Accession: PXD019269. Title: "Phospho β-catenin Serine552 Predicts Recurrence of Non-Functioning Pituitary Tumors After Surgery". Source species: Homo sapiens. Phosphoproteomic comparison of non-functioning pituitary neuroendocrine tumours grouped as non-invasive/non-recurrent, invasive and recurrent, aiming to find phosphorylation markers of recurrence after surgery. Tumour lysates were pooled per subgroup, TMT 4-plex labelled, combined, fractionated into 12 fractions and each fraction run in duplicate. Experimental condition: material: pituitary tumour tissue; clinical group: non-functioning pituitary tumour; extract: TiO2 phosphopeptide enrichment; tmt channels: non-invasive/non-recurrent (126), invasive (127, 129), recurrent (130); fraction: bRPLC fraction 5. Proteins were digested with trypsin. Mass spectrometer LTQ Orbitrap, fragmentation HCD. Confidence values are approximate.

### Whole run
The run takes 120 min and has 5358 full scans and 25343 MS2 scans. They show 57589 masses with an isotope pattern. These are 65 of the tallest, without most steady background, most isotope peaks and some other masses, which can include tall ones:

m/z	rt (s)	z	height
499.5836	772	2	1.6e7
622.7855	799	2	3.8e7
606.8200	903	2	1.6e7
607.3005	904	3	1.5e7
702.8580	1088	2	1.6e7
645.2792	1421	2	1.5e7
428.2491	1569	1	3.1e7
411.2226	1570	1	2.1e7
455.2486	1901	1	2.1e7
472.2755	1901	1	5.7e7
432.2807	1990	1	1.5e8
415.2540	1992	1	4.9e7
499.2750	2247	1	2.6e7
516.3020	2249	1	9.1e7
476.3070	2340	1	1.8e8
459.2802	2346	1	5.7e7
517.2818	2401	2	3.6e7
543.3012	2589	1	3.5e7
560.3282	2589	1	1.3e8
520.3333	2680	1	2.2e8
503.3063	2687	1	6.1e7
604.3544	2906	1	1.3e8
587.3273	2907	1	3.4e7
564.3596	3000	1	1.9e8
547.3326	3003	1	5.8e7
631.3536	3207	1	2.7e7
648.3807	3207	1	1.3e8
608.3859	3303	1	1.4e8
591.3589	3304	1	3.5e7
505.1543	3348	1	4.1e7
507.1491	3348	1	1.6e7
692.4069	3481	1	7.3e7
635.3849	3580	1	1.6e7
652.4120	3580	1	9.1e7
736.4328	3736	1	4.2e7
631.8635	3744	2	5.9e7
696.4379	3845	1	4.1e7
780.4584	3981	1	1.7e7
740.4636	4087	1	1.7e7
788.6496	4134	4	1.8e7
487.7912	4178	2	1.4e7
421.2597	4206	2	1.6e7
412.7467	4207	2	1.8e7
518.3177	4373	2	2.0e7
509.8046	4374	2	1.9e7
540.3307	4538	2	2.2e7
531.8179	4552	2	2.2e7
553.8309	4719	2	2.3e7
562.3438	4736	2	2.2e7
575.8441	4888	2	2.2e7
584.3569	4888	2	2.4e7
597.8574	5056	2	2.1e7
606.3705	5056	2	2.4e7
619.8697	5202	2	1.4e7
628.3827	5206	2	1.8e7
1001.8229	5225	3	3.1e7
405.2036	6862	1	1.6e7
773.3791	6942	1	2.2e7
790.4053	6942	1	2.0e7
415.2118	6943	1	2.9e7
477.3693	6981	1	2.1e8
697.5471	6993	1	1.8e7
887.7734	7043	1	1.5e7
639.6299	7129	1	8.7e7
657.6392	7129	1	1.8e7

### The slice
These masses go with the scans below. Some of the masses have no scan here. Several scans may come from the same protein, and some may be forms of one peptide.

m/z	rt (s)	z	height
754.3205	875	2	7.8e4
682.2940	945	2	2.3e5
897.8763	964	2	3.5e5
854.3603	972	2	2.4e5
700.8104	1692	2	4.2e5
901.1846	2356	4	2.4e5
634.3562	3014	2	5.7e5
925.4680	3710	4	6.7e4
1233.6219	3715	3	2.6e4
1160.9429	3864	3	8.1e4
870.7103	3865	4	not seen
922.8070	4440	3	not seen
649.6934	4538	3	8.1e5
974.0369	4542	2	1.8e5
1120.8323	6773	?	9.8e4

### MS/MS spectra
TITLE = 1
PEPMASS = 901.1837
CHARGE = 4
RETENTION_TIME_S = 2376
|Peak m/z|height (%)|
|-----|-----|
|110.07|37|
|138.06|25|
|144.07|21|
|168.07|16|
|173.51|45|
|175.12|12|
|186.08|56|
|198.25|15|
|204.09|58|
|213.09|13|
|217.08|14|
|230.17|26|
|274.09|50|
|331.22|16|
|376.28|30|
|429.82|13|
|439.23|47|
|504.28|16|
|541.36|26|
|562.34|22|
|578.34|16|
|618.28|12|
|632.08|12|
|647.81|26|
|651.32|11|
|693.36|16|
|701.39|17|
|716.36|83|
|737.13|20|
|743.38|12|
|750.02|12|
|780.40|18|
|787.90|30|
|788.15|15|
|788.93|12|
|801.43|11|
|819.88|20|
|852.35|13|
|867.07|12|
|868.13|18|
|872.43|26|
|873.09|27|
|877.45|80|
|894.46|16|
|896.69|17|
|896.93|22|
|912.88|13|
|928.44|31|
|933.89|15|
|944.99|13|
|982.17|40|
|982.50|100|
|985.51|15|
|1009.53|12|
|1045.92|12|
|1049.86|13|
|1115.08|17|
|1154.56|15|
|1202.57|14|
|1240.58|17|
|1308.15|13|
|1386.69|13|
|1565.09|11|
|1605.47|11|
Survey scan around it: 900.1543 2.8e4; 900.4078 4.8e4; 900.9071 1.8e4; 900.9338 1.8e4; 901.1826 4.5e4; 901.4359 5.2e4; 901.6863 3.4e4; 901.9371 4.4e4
Assignment: (+229.16)-APSEEELHGDQTDFGQGSQSPQ(+0.98)K(+229.16)QEEQR
Reliability: unlikely, 20%
Other possibilities: (+229.16)-APSEEELHGDQTDFGQGSQSPQK(+229.16)QEEQ(+0.98)R [unlikely, 20%]; (+229.16)-APSEEELHGDQTDFGQGSQSPQK(+229.16)Q(+0.98)EEQR [unlikely, 20%]; (+229.16)-APSEEELHGDQTDFGQGSQ(+0.98)SPQK(+229.16)QEEQR [unlikely, 15%]
The peaks do not settle the modification site.
Protein: Protein phosphatase Slingshot homolog 3 (SSH3, Q8TE77), if the peptide is right
Fragment annotation (top candidate): 175.12 is y1 | 787.90 is y11²⁺ | 1154.56 is y18²⁺ | 1240.58 is y20²⁺ | 873.09 is y21³⁺ | 743.38 is b5 | 872.43 is b6 | 985.51 is b7 | 647.81 is b10²⁺ | 819.88 is b13²⁺ | 896.69 is precursor-H2O⁴⁺ | 896.93 is precursor-NH3⁴⁺ | 110.07 is imm. H | 230.17 is tag ion

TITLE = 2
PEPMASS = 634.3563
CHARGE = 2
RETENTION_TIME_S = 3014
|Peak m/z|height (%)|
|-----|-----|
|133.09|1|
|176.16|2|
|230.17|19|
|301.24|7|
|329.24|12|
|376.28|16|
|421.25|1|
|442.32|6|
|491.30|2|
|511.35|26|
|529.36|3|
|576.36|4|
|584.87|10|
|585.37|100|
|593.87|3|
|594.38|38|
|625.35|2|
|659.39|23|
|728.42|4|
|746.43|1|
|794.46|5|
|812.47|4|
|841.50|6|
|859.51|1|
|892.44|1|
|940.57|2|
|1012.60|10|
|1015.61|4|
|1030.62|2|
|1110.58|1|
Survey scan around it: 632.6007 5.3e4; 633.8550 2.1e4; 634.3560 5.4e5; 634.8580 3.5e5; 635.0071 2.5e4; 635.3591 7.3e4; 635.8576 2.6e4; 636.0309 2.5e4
Assignment: (+229.16)-VLS(+79.97)PADK(+229.16)
Reliability: confident, 99%
Protein: Hemoglobin subunit alpha (HBA1, P69905) (or a close relative)
Fragment annotation: 376.28 is y1 | 491.30 is y2 | 659.39 is y4 | 329.24 is b1 | 442.32 is b2 | 892.44 is b6 | 728.42 is y5-H3PO4 | 841.50 is y6-H3PO4 | 421.25 is y6-H3PO4²⁺ | 511.35 is b3-H3PO4 | 794.46 is b6-H3PO4 | 301.24 is a1 | 585.37 is precursor-H3PO4²⁺ | 625.35 is precursor-H2O²⁺ | 230.17 is tag ion

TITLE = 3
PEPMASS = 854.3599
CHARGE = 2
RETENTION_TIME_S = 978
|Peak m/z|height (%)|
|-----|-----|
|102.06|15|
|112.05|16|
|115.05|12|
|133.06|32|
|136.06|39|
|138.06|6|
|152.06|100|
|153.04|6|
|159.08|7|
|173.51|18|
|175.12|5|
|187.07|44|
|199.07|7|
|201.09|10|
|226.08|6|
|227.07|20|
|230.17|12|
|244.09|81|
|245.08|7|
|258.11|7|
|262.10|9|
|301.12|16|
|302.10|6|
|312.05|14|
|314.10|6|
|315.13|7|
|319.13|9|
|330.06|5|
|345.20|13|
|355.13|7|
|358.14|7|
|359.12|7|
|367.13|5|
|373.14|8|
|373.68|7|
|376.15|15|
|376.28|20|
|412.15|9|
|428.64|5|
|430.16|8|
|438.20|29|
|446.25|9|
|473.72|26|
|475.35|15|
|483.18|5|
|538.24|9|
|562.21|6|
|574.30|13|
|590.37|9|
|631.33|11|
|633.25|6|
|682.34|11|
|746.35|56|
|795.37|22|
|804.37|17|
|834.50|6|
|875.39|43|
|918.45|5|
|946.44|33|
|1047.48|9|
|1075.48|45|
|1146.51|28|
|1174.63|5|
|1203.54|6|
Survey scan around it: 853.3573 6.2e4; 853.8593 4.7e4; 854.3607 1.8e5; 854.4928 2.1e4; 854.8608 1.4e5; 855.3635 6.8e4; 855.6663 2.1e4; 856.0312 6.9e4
Assignment: (+229.16)-DTQGDEAEAGEGGEN
Reliability: confident, 99%
Protein: 14-3-3 protein zeta/delta (YWHAZ, P63104)
Fragment annotation: 133.06 is y1 | 262.10 is y2 | 319.13 is y3 | 376.15 is y4 | 562.21 is y6 | 633.25 is y7 | 345.20 is b1 | 446.25 is b2 | 574.30 is b3 | 631.33 is b4 | 746.35 is b5 | 875.39 is b6 | 946.44 is b7 | 1075.48 is b8 | 1146.51 is b9 | 1203.54 is b10 | 115.05 is y1-H2O | 244.09 is y2-H2O | 245.08 is y2-NH3 | 301.12 is y3-H2O | 302.10 is y3-NH3 | 358.14 is y4-H2O | 359.12 is y4-NH3 | 1047.48 is a8 | 159.08 is internal GE-CO | 187.07 is internal GE | 201.09 is internal EA | 258.11 is internal EAG | 315.13 is internal AGEG | 373.14 is internal GDEA | 430.16 is internal QGDE | 102.06 is imm. E | 230.17 is tag ion

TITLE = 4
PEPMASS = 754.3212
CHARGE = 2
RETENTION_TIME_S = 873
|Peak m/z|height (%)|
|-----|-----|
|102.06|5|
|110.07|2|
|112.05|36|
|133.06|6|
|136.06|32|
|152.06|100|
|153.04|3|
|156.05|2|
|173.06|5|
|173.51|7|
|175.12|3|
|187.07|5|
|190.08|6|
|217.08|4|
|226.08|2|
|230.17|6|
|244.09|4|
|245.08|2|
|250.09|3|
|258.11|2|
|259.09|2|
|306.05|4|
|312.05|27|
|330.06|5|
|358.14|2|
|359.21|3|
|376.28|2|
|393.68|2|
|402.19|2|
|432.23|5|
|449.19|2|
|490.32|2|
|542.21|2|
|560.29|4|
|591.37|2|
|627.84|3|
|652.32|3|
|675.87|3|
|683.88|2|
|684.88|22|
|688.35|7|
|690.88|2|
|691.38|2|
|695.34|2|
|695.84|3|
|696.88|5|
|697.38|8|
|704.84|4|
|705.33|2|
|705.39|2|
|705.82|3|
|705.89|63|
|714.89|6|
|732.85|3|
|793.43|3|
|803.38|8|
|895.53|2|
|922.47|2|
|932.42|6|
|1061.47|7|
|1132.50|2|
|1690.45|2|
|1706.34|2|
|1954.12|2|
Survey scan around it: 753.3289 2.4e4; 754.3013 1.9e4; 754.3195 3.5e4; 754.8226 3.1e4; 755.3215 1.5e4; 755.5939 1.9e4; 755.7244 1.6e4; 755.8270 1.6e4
Assignment: (+229.16)-SDQQDEEAGEGN
Reliability: probable, 90%
Protein: 14-3-3 protein eta (YWHAH, Q04917)
Fragment annotation: 133.06 is y1 | 190.08 is y2 | 432.23 is b2 | 560.29 is b3 | 688.35 is b4 | 803.38 is b5 | 932.42 is b6 | 1061.47 is b7 | 1132.50 is b8 | 173.06 is y2-NH3 | 358.14 is y4-H2O | 102.06 is imm. E | 230.17 is tag ion

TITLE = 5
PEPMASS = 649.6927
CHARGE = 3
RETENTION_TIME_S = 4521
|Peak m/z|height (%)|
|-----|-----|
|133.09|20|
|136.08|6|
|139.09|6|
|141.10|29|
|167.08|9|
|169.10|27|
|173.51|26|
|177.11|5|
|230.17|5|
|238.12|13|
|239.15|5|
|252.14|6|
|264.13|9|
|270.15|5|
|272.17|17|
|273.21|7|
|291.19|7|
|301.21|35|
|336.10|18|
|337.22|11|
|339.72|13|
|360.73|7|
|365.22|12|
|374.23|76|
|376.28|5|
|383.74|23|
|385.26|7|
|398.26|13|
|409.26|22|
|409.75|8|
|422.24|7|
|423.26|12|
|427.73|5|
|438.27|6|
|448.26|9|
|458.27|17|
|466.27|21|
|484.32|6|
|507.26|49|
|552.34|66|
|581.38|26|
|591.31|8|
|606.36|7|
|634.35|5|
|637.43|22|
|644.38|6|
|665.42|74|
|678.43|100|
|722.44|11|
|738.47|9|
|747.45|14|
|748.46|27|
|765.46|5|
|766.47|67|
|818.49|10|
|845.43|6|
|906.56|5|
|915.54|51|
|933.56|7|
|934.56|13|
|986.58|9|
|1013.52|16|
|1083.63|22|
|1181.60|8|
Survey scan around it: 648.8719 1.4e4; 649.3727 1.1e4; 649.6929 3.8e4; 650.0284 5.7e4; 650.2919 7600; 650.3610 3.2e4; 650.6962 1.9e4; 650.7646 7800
Assignment: (+229.16)-APPGLTPAPAS(+79.97)PPVLPR
Reliability: confident, 99%
Protein: Apical junction component 1 homolog (AJM1, C9J069)
Fragment annotation: 272.17 is y2 | 385.26 is y3 | 484.32 is y4 | 581.38 is y5 | 291.19 is y5²⁺ | 678.43 is y6 | 339.72 is y6²⁺ | 845.43 is y7 | 1013.52 is y9 | 507.26 is y9²⁺ | 1181.60 is y11 | 591.31 is y11²⁺ | 301.21 is b1 | 398.26 is b2 | 552.34 is b4 | 665.42 is b5 | 766.47 is b6 | 934.56 is b8 | 747.45 is y7-H3PO4 | 374.23 is y7-H3PO4²⁺ | 818.49 is y8-H3PO4 | 409.75 is y8-H3PO4²⁺ | 915.54 is y9-H3PO4 | 458.27 is y9-H3PO4²⁺ | 986.58 is y10-H3PO4 | 1083.63 is y11-H3PO4 | 748.46 is b6-H2O | 273.21 is a1 | 637.43 is a5 | 738.47 is a6 | 906.56 is a8 | 141.10 is internal PA-CO | 169.10 is internal PA | 252.14 is internal PPG | 270.15 is internal TPA | 336.10 is internal PAS(+79.97) | 365.22 is internal PPGL | 466.27 is internal PPGLT | 230.17 is tag ion

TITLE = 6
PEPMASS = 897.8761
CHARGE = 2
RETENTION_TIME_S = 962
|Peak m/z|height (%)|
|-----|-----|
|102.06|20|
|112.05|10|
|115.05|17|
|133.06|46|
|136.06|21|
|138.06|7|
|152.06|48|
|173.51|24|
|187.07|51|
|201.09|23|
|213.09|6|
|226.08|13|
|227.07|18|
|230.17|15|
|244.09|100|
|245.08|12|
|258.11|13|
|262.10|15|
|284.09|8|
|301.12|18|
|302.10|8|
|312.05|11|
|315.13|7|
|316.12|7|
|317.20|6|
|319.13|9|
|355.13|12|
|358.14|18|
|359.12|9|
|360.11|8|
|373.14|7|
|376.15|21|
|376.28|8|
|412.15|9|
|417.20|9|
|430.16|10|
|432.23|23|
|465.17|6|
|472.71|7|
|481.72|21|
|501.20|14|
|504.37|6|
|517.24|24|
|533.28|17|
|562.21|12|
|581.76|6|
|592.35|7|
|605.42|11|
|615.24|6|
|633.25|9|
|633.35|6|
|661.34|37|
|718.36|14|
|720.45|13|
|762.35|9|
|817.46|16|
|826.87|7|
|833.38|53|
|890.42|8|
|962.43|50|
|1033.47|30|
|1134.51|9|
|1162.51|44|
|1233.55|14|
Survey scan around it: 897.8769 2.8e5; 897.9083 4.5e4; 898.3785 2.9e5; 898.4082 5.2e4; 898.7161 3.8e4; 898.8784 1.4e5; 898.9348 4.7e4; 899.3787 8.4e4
Relative to scan 3, the neutral mass is about 87.03 Da heavier. Recurring here: that scan's y1, y2, y3, y4, y6 and y7. Moved by the same mass: scan 3's b1 to 432.23 (b2 here), b2 to 533.28 (b3 here), b3 to 661.34 (b4 here), b4 to 718.36 (b5 here), b5 to 833.38 (b6 here).
Assignment: (+229.16)-SDTQGDEAEAGEGGEN
Reliability: confident, 99%
Protein: 14-3-3 protein zeta/delta (YWHAZ, P63104)
Fragment annotation: 133.06 is y1 | 262.10 is y2 | 319.13 is y3 | 376.15 is y4 | 562.21 is y6 | 633.25 is y7 | 317.20 is b1 | 432.23 is b2 | 533.28 is b3 | 661.34 is b4 | 718.36 is b5 | 833.38 is b6 | 962.43 is b7 | 1033.47 is b8 | 1162.51 is b9 | 1233.55 is b10 | 115.05 is y1-H2O | 244.09 is y2-H2O | 245.08 is y2-NH3 | 301.12 is y3-H2O | 302.10 is y3-NH3 | 358.14 is y4-H2O | 359.12 is y4-NH3 | 615.24 is y7-H2O | 633.35 is a4 | 1134.51 is a9 | 187.07 is internal GE | 201.09 is internal EA | 258.11 is internal EAG | 315.13 is internal AGEG | 316.12 is internal DEA | 373.14 is internal GDEA | 430.16 is internal QGDE | 102.06 is imm. E | 230.17 is tag ion

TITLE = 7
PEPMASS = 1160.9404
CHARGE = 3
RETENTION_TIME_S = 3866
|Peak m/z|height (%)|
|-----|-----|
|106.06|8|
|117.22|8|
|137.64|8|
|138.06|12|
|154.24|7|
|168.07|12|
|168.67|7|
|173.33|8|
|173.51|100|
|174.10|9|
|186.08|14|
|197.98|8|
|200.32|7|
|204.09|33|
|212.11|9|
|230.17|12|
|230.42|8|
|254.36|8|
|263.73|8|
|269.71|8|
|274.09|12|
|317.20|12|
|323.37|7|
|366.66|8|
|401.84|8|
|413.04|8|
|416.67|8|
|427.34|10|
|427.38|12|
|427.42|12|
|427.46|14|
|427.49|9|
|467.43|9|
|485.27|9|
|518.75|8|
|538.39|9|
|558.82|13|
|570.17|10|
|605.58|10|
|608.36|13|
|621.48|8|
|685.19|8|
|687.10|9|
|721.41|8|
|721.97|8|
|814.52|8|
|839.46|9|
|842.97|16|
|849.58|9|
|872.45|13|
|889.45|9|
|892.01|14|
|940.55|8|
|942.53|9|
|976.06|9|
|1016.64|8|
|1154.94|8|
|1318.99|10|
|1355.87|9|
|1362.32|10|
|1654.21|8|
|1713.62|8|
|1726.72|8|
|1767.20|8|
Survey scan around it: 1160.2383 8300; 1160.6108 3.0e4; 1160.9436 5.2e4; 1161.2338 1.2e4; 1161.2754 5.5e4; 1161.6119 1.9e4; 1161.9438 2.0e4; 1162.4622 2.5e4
Assignment: (+229.16)-SPGSNSK(+229.16)VPEIEVTVEGPNNNNPQTSAVR at M+1
Reliability: possible, 60%
Other possibilities: (+229.16)-SPGSNSK(+229.16)VPEIEVTVEGPNNN(+0.98)NPQTSAVR [unlikely, 20%]
Either deamidation, or the instrument picked a heavier isotope.
Protein: General transcription factor II-I (GTF2I, P78347), if the peptide is right
Fragment annotation (top candidate): 872.45 is y8 | 317.20 is b1 | 558.82 is b7²⁺ | 608.36 is b8²⁺ | 721.41 is b10²⁺ | 892.01 is b13²⁺ | 942.53 is b14²⁺ | 1154.94 is precursor-NH3³⁺ | 230.17 is tag ion

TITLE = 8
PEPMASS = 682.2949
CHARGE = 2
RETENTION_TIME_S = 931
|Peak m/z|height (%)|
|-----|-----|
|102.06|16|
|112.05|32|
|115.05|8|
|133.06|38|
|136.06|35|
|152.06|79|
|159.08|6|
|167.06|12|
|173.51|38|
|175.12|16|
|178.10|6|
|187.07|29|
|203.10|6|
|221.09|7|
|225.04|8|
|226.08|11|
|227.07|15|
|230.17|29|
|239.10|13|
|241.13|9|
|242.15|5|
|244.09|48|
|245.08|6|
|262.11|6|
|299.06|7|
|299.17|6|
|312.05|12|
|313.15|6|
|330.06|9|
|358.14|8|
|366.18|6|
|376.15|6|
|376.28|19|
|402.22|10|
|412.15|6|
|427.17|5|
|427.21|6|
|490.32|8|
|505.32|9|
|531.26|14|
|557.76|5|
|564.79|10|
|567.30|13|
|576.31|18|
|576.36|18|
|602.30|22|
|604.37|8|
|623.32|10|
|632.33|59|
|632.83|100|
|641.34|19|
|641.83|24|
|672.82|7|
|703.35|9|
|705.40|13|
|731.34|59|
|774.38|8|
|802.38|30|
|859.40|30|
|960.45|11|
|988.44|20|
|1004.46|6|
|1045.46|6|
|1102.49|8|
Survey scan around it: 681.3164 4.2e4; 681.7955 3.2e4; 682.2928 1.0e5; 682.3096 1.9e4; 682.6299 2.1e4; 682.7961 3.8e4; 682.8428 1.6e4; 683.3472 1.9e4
Relative to scan 3, the neutral mass is about 344.13 Da lighter. Shared peaks include that scan's y1, y2 and y4. Shifted by that mass: that scan's b5 to 402.22 (b2 here), b6 to 531.26 (b3 here), b7 to 602.30 (b4 here), b8 to 731.34 (b5 here), b9 to 802.38 (b6 here).
Assignment: (+229.16)-GDEAEAGEGGEN
Reliability: confident, 99%
Protein: 14-3-3 protein zeta/delta (YWHAZ, P63104)
Fragment annotation: 133.06 is y1 | 262.11 is y2 | 376.15 is y4 | 402.22 is b2 | 531.26 is b3 | 602.30 is b4 | 731.34 is b5 | 802.38 is b6 | 859.40 is b7 | 988.44 is b8 | 1045.46 is b9 | 1102.49 is b10 | 115.05 is y1-H2O | 244.09 is y2-H2O | 245.08 is y2-NH3 | 358.14 is y4-H2O | 703.35 is a5 | 774.38 is a6 | 960.45 is a8 | 102.06 is imm. E | 230.17 is tag ion

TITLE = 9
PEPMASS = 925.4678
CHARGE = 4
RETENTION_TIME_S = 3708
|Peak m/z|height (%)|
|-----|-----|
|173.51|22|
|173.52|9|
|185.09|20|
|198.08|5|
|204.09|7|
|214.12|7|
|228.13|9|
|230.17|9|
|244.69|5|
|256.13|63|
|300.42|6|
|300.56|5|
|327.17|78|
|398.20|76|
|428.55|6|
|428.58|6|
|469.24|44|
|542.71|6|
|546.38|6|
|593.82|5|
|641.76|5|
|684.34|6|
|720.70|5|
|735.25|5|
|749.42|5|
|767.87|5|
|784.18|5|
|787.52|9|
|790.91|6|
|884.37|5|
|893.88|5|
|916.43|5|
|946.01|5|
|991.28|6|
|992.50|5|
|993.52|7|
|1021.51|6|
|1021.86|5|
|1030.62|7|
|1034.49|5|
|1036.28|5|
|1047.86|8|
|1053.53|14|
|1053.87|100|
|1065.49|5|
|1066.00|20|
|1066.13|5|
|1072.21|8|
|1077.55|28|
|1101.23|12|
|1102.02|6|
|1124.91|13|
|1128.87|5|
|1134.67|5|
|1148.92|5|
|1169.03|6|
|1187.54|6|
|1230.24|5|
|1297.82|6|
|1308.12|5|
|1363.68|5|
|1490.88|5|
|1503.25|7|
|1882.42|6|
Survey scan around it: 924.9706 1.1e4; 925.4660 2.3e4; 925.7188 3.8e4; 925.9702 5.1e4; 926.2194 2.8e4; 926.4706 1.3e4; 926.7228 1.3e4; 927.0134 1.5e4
Assignment: (+42.01)-AAAAAAAPSGGGGGGEEERLEEK(+229.16)SEDQDLQGLK(+229.16)
Reliability: probable, 90%
Protein: Isoform B of Methyl-CpG-binding protein 2 (MECP2, P51608-2)
Fragment annotation: 546.38 is y3 | 787.52 is y5 | 1030.62 is y7 | 749.42 is y15³⁺ | 992.50 is y24³⁺ | 1021.51 is y25³⁺ | 1053.87 is y26³⁺ | 1077.55 is y27³⁺ | 1101.23 is y28³⁺ | 1124.91 is y29³⁺ | 185.09 is b2 | 256.13 is b3 | 327.17 is b4 | 398.20 is b5 | 469.24 is b6 | 228.13 is a3 | 214.12 is internal AAA | 230.17 is tag ion

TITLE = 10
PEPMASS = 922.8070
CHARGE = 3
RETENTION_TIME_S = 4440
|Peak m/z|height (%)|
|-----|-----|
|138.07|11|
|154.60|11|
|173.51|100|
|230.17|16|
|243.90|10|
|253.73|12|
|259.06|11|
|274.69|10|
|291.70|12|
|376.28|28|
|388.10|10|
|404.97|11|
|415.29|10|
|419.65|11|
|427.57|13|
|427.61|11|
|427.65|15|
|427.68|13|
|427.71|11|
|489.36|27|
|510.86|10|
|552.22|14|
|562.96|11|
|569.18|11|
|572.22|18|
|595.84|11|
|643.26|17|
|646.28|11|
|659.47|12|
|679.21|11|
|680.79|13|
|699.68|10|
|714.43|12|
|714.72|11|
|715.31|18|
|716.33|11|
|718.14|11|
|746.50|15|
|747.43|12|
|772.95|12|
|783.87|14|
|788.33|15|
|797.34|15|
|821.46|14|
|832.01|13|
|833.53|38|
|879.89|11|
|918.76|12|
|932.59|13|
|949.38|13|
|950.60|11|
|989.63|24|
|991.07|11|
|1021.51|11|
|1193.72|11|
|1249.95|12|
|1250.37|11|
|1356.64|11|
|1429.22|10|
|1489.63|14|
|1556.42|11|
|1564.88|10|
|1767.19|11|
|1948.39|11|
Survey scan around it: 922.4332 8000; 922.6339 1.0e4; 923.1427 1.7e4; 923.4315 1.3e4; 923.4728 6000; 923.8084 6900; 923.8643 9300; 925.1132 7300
Assignment: (+229.16)-AHDS(+79.97)AGEGSLGSSQALGVSSGLLK(+229.16)
Reliability: possible, 40%
Other possibilities: (+229.16)-AHDSAGEGS(+79.97)LGSSQALGVSSGLLK(+229.16) [possible, 40%]
The peaks do not settle the modification site.
Protein: Centrosomal protein of 68 kDa (CEP68, Q76N32), if the peptide is right
Fragment annotation (top candidate): 376.28 is y1 | 489.36 is y2 | 659.47 is y4 | 746.50 is y5 | 833.53 is y6 | 932.59 is y7 | 989.63 is y8 | 646.28 is b11²⁺ | 797.34 is b14²⁺ | 552.22 is b9-H2O²⁺ | 680.79 is b12-H2O²⁺ | 788.33 is b14-H2O²⁺ | 783.87 is b15-H3PO4²⁺ | 230.17 is tag ion

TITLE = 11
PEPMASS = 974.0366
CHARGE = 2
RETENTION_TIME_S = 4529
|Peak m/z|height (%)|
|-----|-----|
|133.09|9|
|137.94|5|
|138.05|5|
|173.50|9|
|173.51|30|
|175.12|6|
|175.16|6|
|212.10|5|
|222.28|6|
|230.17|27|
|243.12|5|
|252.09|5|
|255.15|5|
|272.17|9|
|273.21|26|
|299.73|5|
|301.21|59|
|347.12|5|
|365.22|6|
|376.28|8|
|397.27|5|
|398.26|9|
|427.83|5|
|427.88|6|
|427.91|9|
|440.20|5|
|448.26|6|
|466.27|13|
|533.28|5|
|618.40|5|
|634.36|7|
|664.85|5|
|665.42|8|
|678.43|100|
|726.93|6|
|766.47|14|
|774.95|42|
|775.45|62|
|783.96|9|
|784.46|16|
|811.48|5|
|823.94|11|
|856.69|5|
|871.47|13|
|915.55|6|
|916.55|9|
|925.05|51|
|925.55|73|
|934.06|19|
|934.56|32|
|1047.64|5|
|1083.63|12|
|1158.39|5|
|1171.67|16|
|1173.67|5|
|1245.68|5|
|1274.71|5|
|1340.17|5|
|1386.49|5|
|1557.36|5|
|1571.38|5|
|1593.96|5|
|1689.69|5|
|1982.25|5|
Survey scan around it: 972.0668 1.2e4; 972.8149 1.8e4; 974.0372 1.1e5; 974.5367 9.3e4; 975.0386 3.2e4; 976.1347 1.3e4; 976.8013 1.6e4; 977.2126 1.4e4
Same neutral mass as scan 5, in a different charge state and at about the same time. The peaks in common include that scan's b1, b2, b5, b6, b8, y2 and y6.
Assignment: (+229.16)-APPGLTPAPAS(+79.97)PPVLPR
Reliability: confident, 99%
Protein: Apical junction component 1 homolog (AJM1, C9J069)
Fragment annotation: 175.12 is y1 | 272.17 is y2 | 678.43 is y6 | 823.94 is y16²⁺ | 301.21 is b1 | 398.26 is b2 | 665.42 is b5 | 766.47 is b6 | 934.56 is b8 | 255.15 is y2-NH3 | 915.55 is y9-H3PO4 | 1083.63 is y11-H3PO4 | 774.95 is y16-H3PO4²⁺ | 916.55 is b8-H2O | 1171.67 is b11-H3PO4 | 273.21 is a1 | 925.05 is precursor-H3PO4²⁺ | 365.22 is internal PPGL | 466.27 is internal PPGLT | 230.17 is tag ion | 775.45 is y16-H3PO4²⁺ iso1 | 925.55 is precursor-H3PO4²⁺ iso1

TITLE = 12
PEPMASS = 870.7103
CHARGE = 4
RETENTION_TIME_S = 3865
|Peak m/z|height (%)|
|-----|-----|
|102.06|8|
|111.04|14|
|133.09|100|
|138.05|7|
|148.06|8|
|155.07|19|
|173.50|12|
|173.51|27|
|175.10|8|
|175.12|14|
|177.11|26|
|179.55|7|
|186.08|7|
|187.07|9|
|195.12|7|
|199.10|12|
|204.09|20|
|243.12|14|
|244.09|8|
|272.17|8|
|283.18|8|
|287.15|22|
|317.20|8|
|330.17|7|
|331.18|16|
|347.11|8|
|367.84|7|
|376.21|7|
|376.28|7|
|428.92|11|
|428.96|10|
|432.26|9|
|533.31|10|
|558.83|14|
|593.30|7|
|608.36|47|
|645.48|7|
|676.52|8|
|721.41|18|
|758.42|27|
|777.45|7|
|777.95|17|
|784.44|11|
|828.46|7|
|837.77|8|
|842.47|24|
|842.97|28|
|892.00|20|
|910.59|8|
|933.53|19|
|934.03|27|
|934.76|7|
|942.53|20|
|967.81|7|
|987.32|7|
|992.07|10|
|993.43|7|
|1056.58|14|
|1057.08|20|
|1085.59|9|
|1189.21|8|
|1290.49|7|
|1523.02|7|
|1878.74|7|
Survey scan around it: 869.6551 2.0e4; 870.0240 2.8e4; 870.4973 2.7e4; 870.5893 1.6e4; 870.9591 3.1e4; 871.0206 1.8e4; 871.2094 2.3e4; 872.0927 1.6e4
Assignment: (+229.16)-SPGSNSK(+229.16)VPEIEVTVEGPNNNNPQTSAVR
Reliability: confident, 99%
Protein: General transcription factor II-I (GTF2I, P78347)
Fragment annotation: 175.12 is y1 | 432.26 is y4 | 533.31 is y5 | 758.42 is y7 | 317.20 is b1 | 558.83 is b7²⁺ | 608.36 is b8²⁺ | 721.41 is b10²⁺ | 777.95 is b11²⁺ | 842.47 is b12²⁺ | 892.00 is b13²⁺ | 942.53 is b14²⁺ | 992.07 is b15²⁺ | 1056.58 is b16²⁺ | 933.53 is b14-H2O²⁺ | 330.17 is internal EVT | 102.06 is imm. E | 842.97 is b12²⁺ iso1 | 934.03 is b14-H2O²⁺ iso1 | 1057.08 is b16²⁺ iso1

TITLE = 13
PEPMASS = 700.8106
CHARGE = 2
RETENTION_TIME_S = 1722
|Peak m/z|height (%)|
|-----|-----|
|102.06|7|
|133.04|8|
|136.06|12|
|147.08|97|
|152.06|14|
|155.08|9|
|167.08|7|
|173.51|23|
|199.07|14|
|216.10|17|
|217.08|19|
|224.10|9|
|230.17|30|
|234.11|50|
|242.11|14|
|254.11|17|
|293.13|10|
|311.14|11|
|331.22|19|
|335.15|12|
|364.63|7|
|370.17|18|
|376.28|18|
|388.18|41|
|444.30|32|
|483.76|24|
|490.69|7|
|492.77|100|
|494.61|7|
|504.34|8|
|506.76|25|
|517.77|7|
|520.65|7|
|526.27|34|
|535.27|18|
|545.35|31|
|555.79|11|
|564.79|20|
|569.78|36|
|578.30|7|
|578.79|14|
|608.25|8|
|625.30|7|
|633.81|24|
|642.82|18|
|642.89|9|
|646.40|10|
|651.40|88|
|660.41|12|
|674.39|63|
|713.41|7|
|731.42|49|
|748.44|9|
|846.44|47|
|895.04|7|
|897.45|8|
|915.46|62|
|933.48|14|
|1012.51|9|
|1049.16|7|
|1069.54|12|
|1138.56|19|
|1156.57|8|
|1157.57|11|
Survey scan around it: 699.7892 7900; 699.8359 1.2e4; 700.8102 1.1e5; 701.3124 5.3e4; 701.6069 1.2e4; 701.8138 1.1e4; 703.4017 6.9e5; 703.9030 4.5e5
Assignment: (+229.16)-TLTEGDS(+79.97)PGSQ
Reliability: confident, 99%
Protein: Transmembrane ascorbate-dependent reductase CYB561 (CYB561, P49447)
Fragment annotation: 147.08 is y1 | 234.11 is y2 | 388.18 is y4 | 331.22 is b1 | 444.30 is b2 | 545.35 is b3 | 674.39 is b4 | 731.42 is b5 | 846.44 is b6 | 216.10 is y2-H2O | 217.08 is y2-NH3 | 370.17 is y4-H2O | 713.41 is b5-H2O | 915.46 is b7-H3PO4 | 1012.51 is b8-H3PO4 | 1069.54 is b9-H3PO4 | 1156.57 is b10-H3PO4 | 646.40 is a4 | 155.08 is internal PG | 224.10 is internal PGS-H2O | 242.11 is internal PGS | 102.06 is imm. E | 230.17 is tag ion | 1157.57 is b10-H3PO4 iso1

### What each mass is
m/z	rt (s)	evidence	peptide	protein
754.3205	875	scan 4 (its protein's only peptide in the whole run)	(+229.16)-SDQQDEEAGEGN	YWHAH (rests on one peptide)
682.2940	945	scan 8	(+229.16)-GDEAEAGEGGEN	YWHAZ
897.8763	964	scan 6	(+229.16)-SDTQGDEAEAGEGGEN	YWHAZ
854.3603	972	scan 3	(+229.16)-DTQGDEAEAGEGGEN	YWHAZ
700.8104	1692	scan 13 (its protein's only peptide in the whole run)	(+229.16)-TLTEGDS(+79.97)PGSQ	CYB561 (rests on one peptide)
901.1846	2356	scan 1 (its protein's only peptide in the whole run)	(+229.16)-APSEEELHGDQTDFGQGSQSPQ(+0.98)K(+229.16)QEEQR (only a guess)	SSH3, if the peptide is right (rests on one peptide)
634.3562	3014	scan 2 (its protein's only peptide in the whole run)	(+229.16)-VLS(+79.97)PADK(+229.16)	HBA1 (or a close relative) (rests on one peptide)
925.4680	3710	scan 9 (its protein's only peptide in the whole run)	(+42.01)-AAAAAAAPSGGGGGGEEERLEEK(+229.16)SEDQDLQGLK(+229.16)	MECP2 (rests on one peptide)
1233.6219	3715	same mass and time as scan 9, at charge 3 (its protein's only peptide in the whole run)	(+42.01)-AAAAAAAPSGGGGGGEEERLEEK(+229.16)SEDQDLQGLK(+229.16)	MECP2 (rests on one peptide)
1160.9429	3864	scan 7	(+229.16)-SPGSNSK(+229.16)VPEIEVTVEGPNNNNPQTSAVR at M+1 (uncertain)	GTF2I, if the peptide is right
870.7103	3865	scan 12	(+229.16)-SPGSNSK(+229.16)VPEIEVTVEGPNNNNPQTSAVR	GTF2I
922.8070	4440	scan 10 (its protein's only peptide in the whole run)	(+229.16)-AHDS(+79.97)AGEGSLGSSQALGVSSGLLK(+229.16) (only a guess)	CEP68, if the peptide is right (rests on one peptide)
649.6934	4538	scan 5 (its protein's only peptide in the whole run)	(+229.16)-APPGLTPAPAS(+79.97)PPVLPR	AJM1 (rests on one peptide)
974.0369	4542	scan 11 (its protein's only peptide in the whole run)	(+229.16)-APPGLTPAPAS(+79.97)PPVLPR	AJM1 (rests on one peptide)
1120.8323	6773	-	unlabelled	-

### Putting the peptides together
- Scans 3, 6 and 8: 3 peptides of 14-3-3 protein zeta/delta (YWHAZ, P63104). These scans cover residues 230-245 of its 245 residues.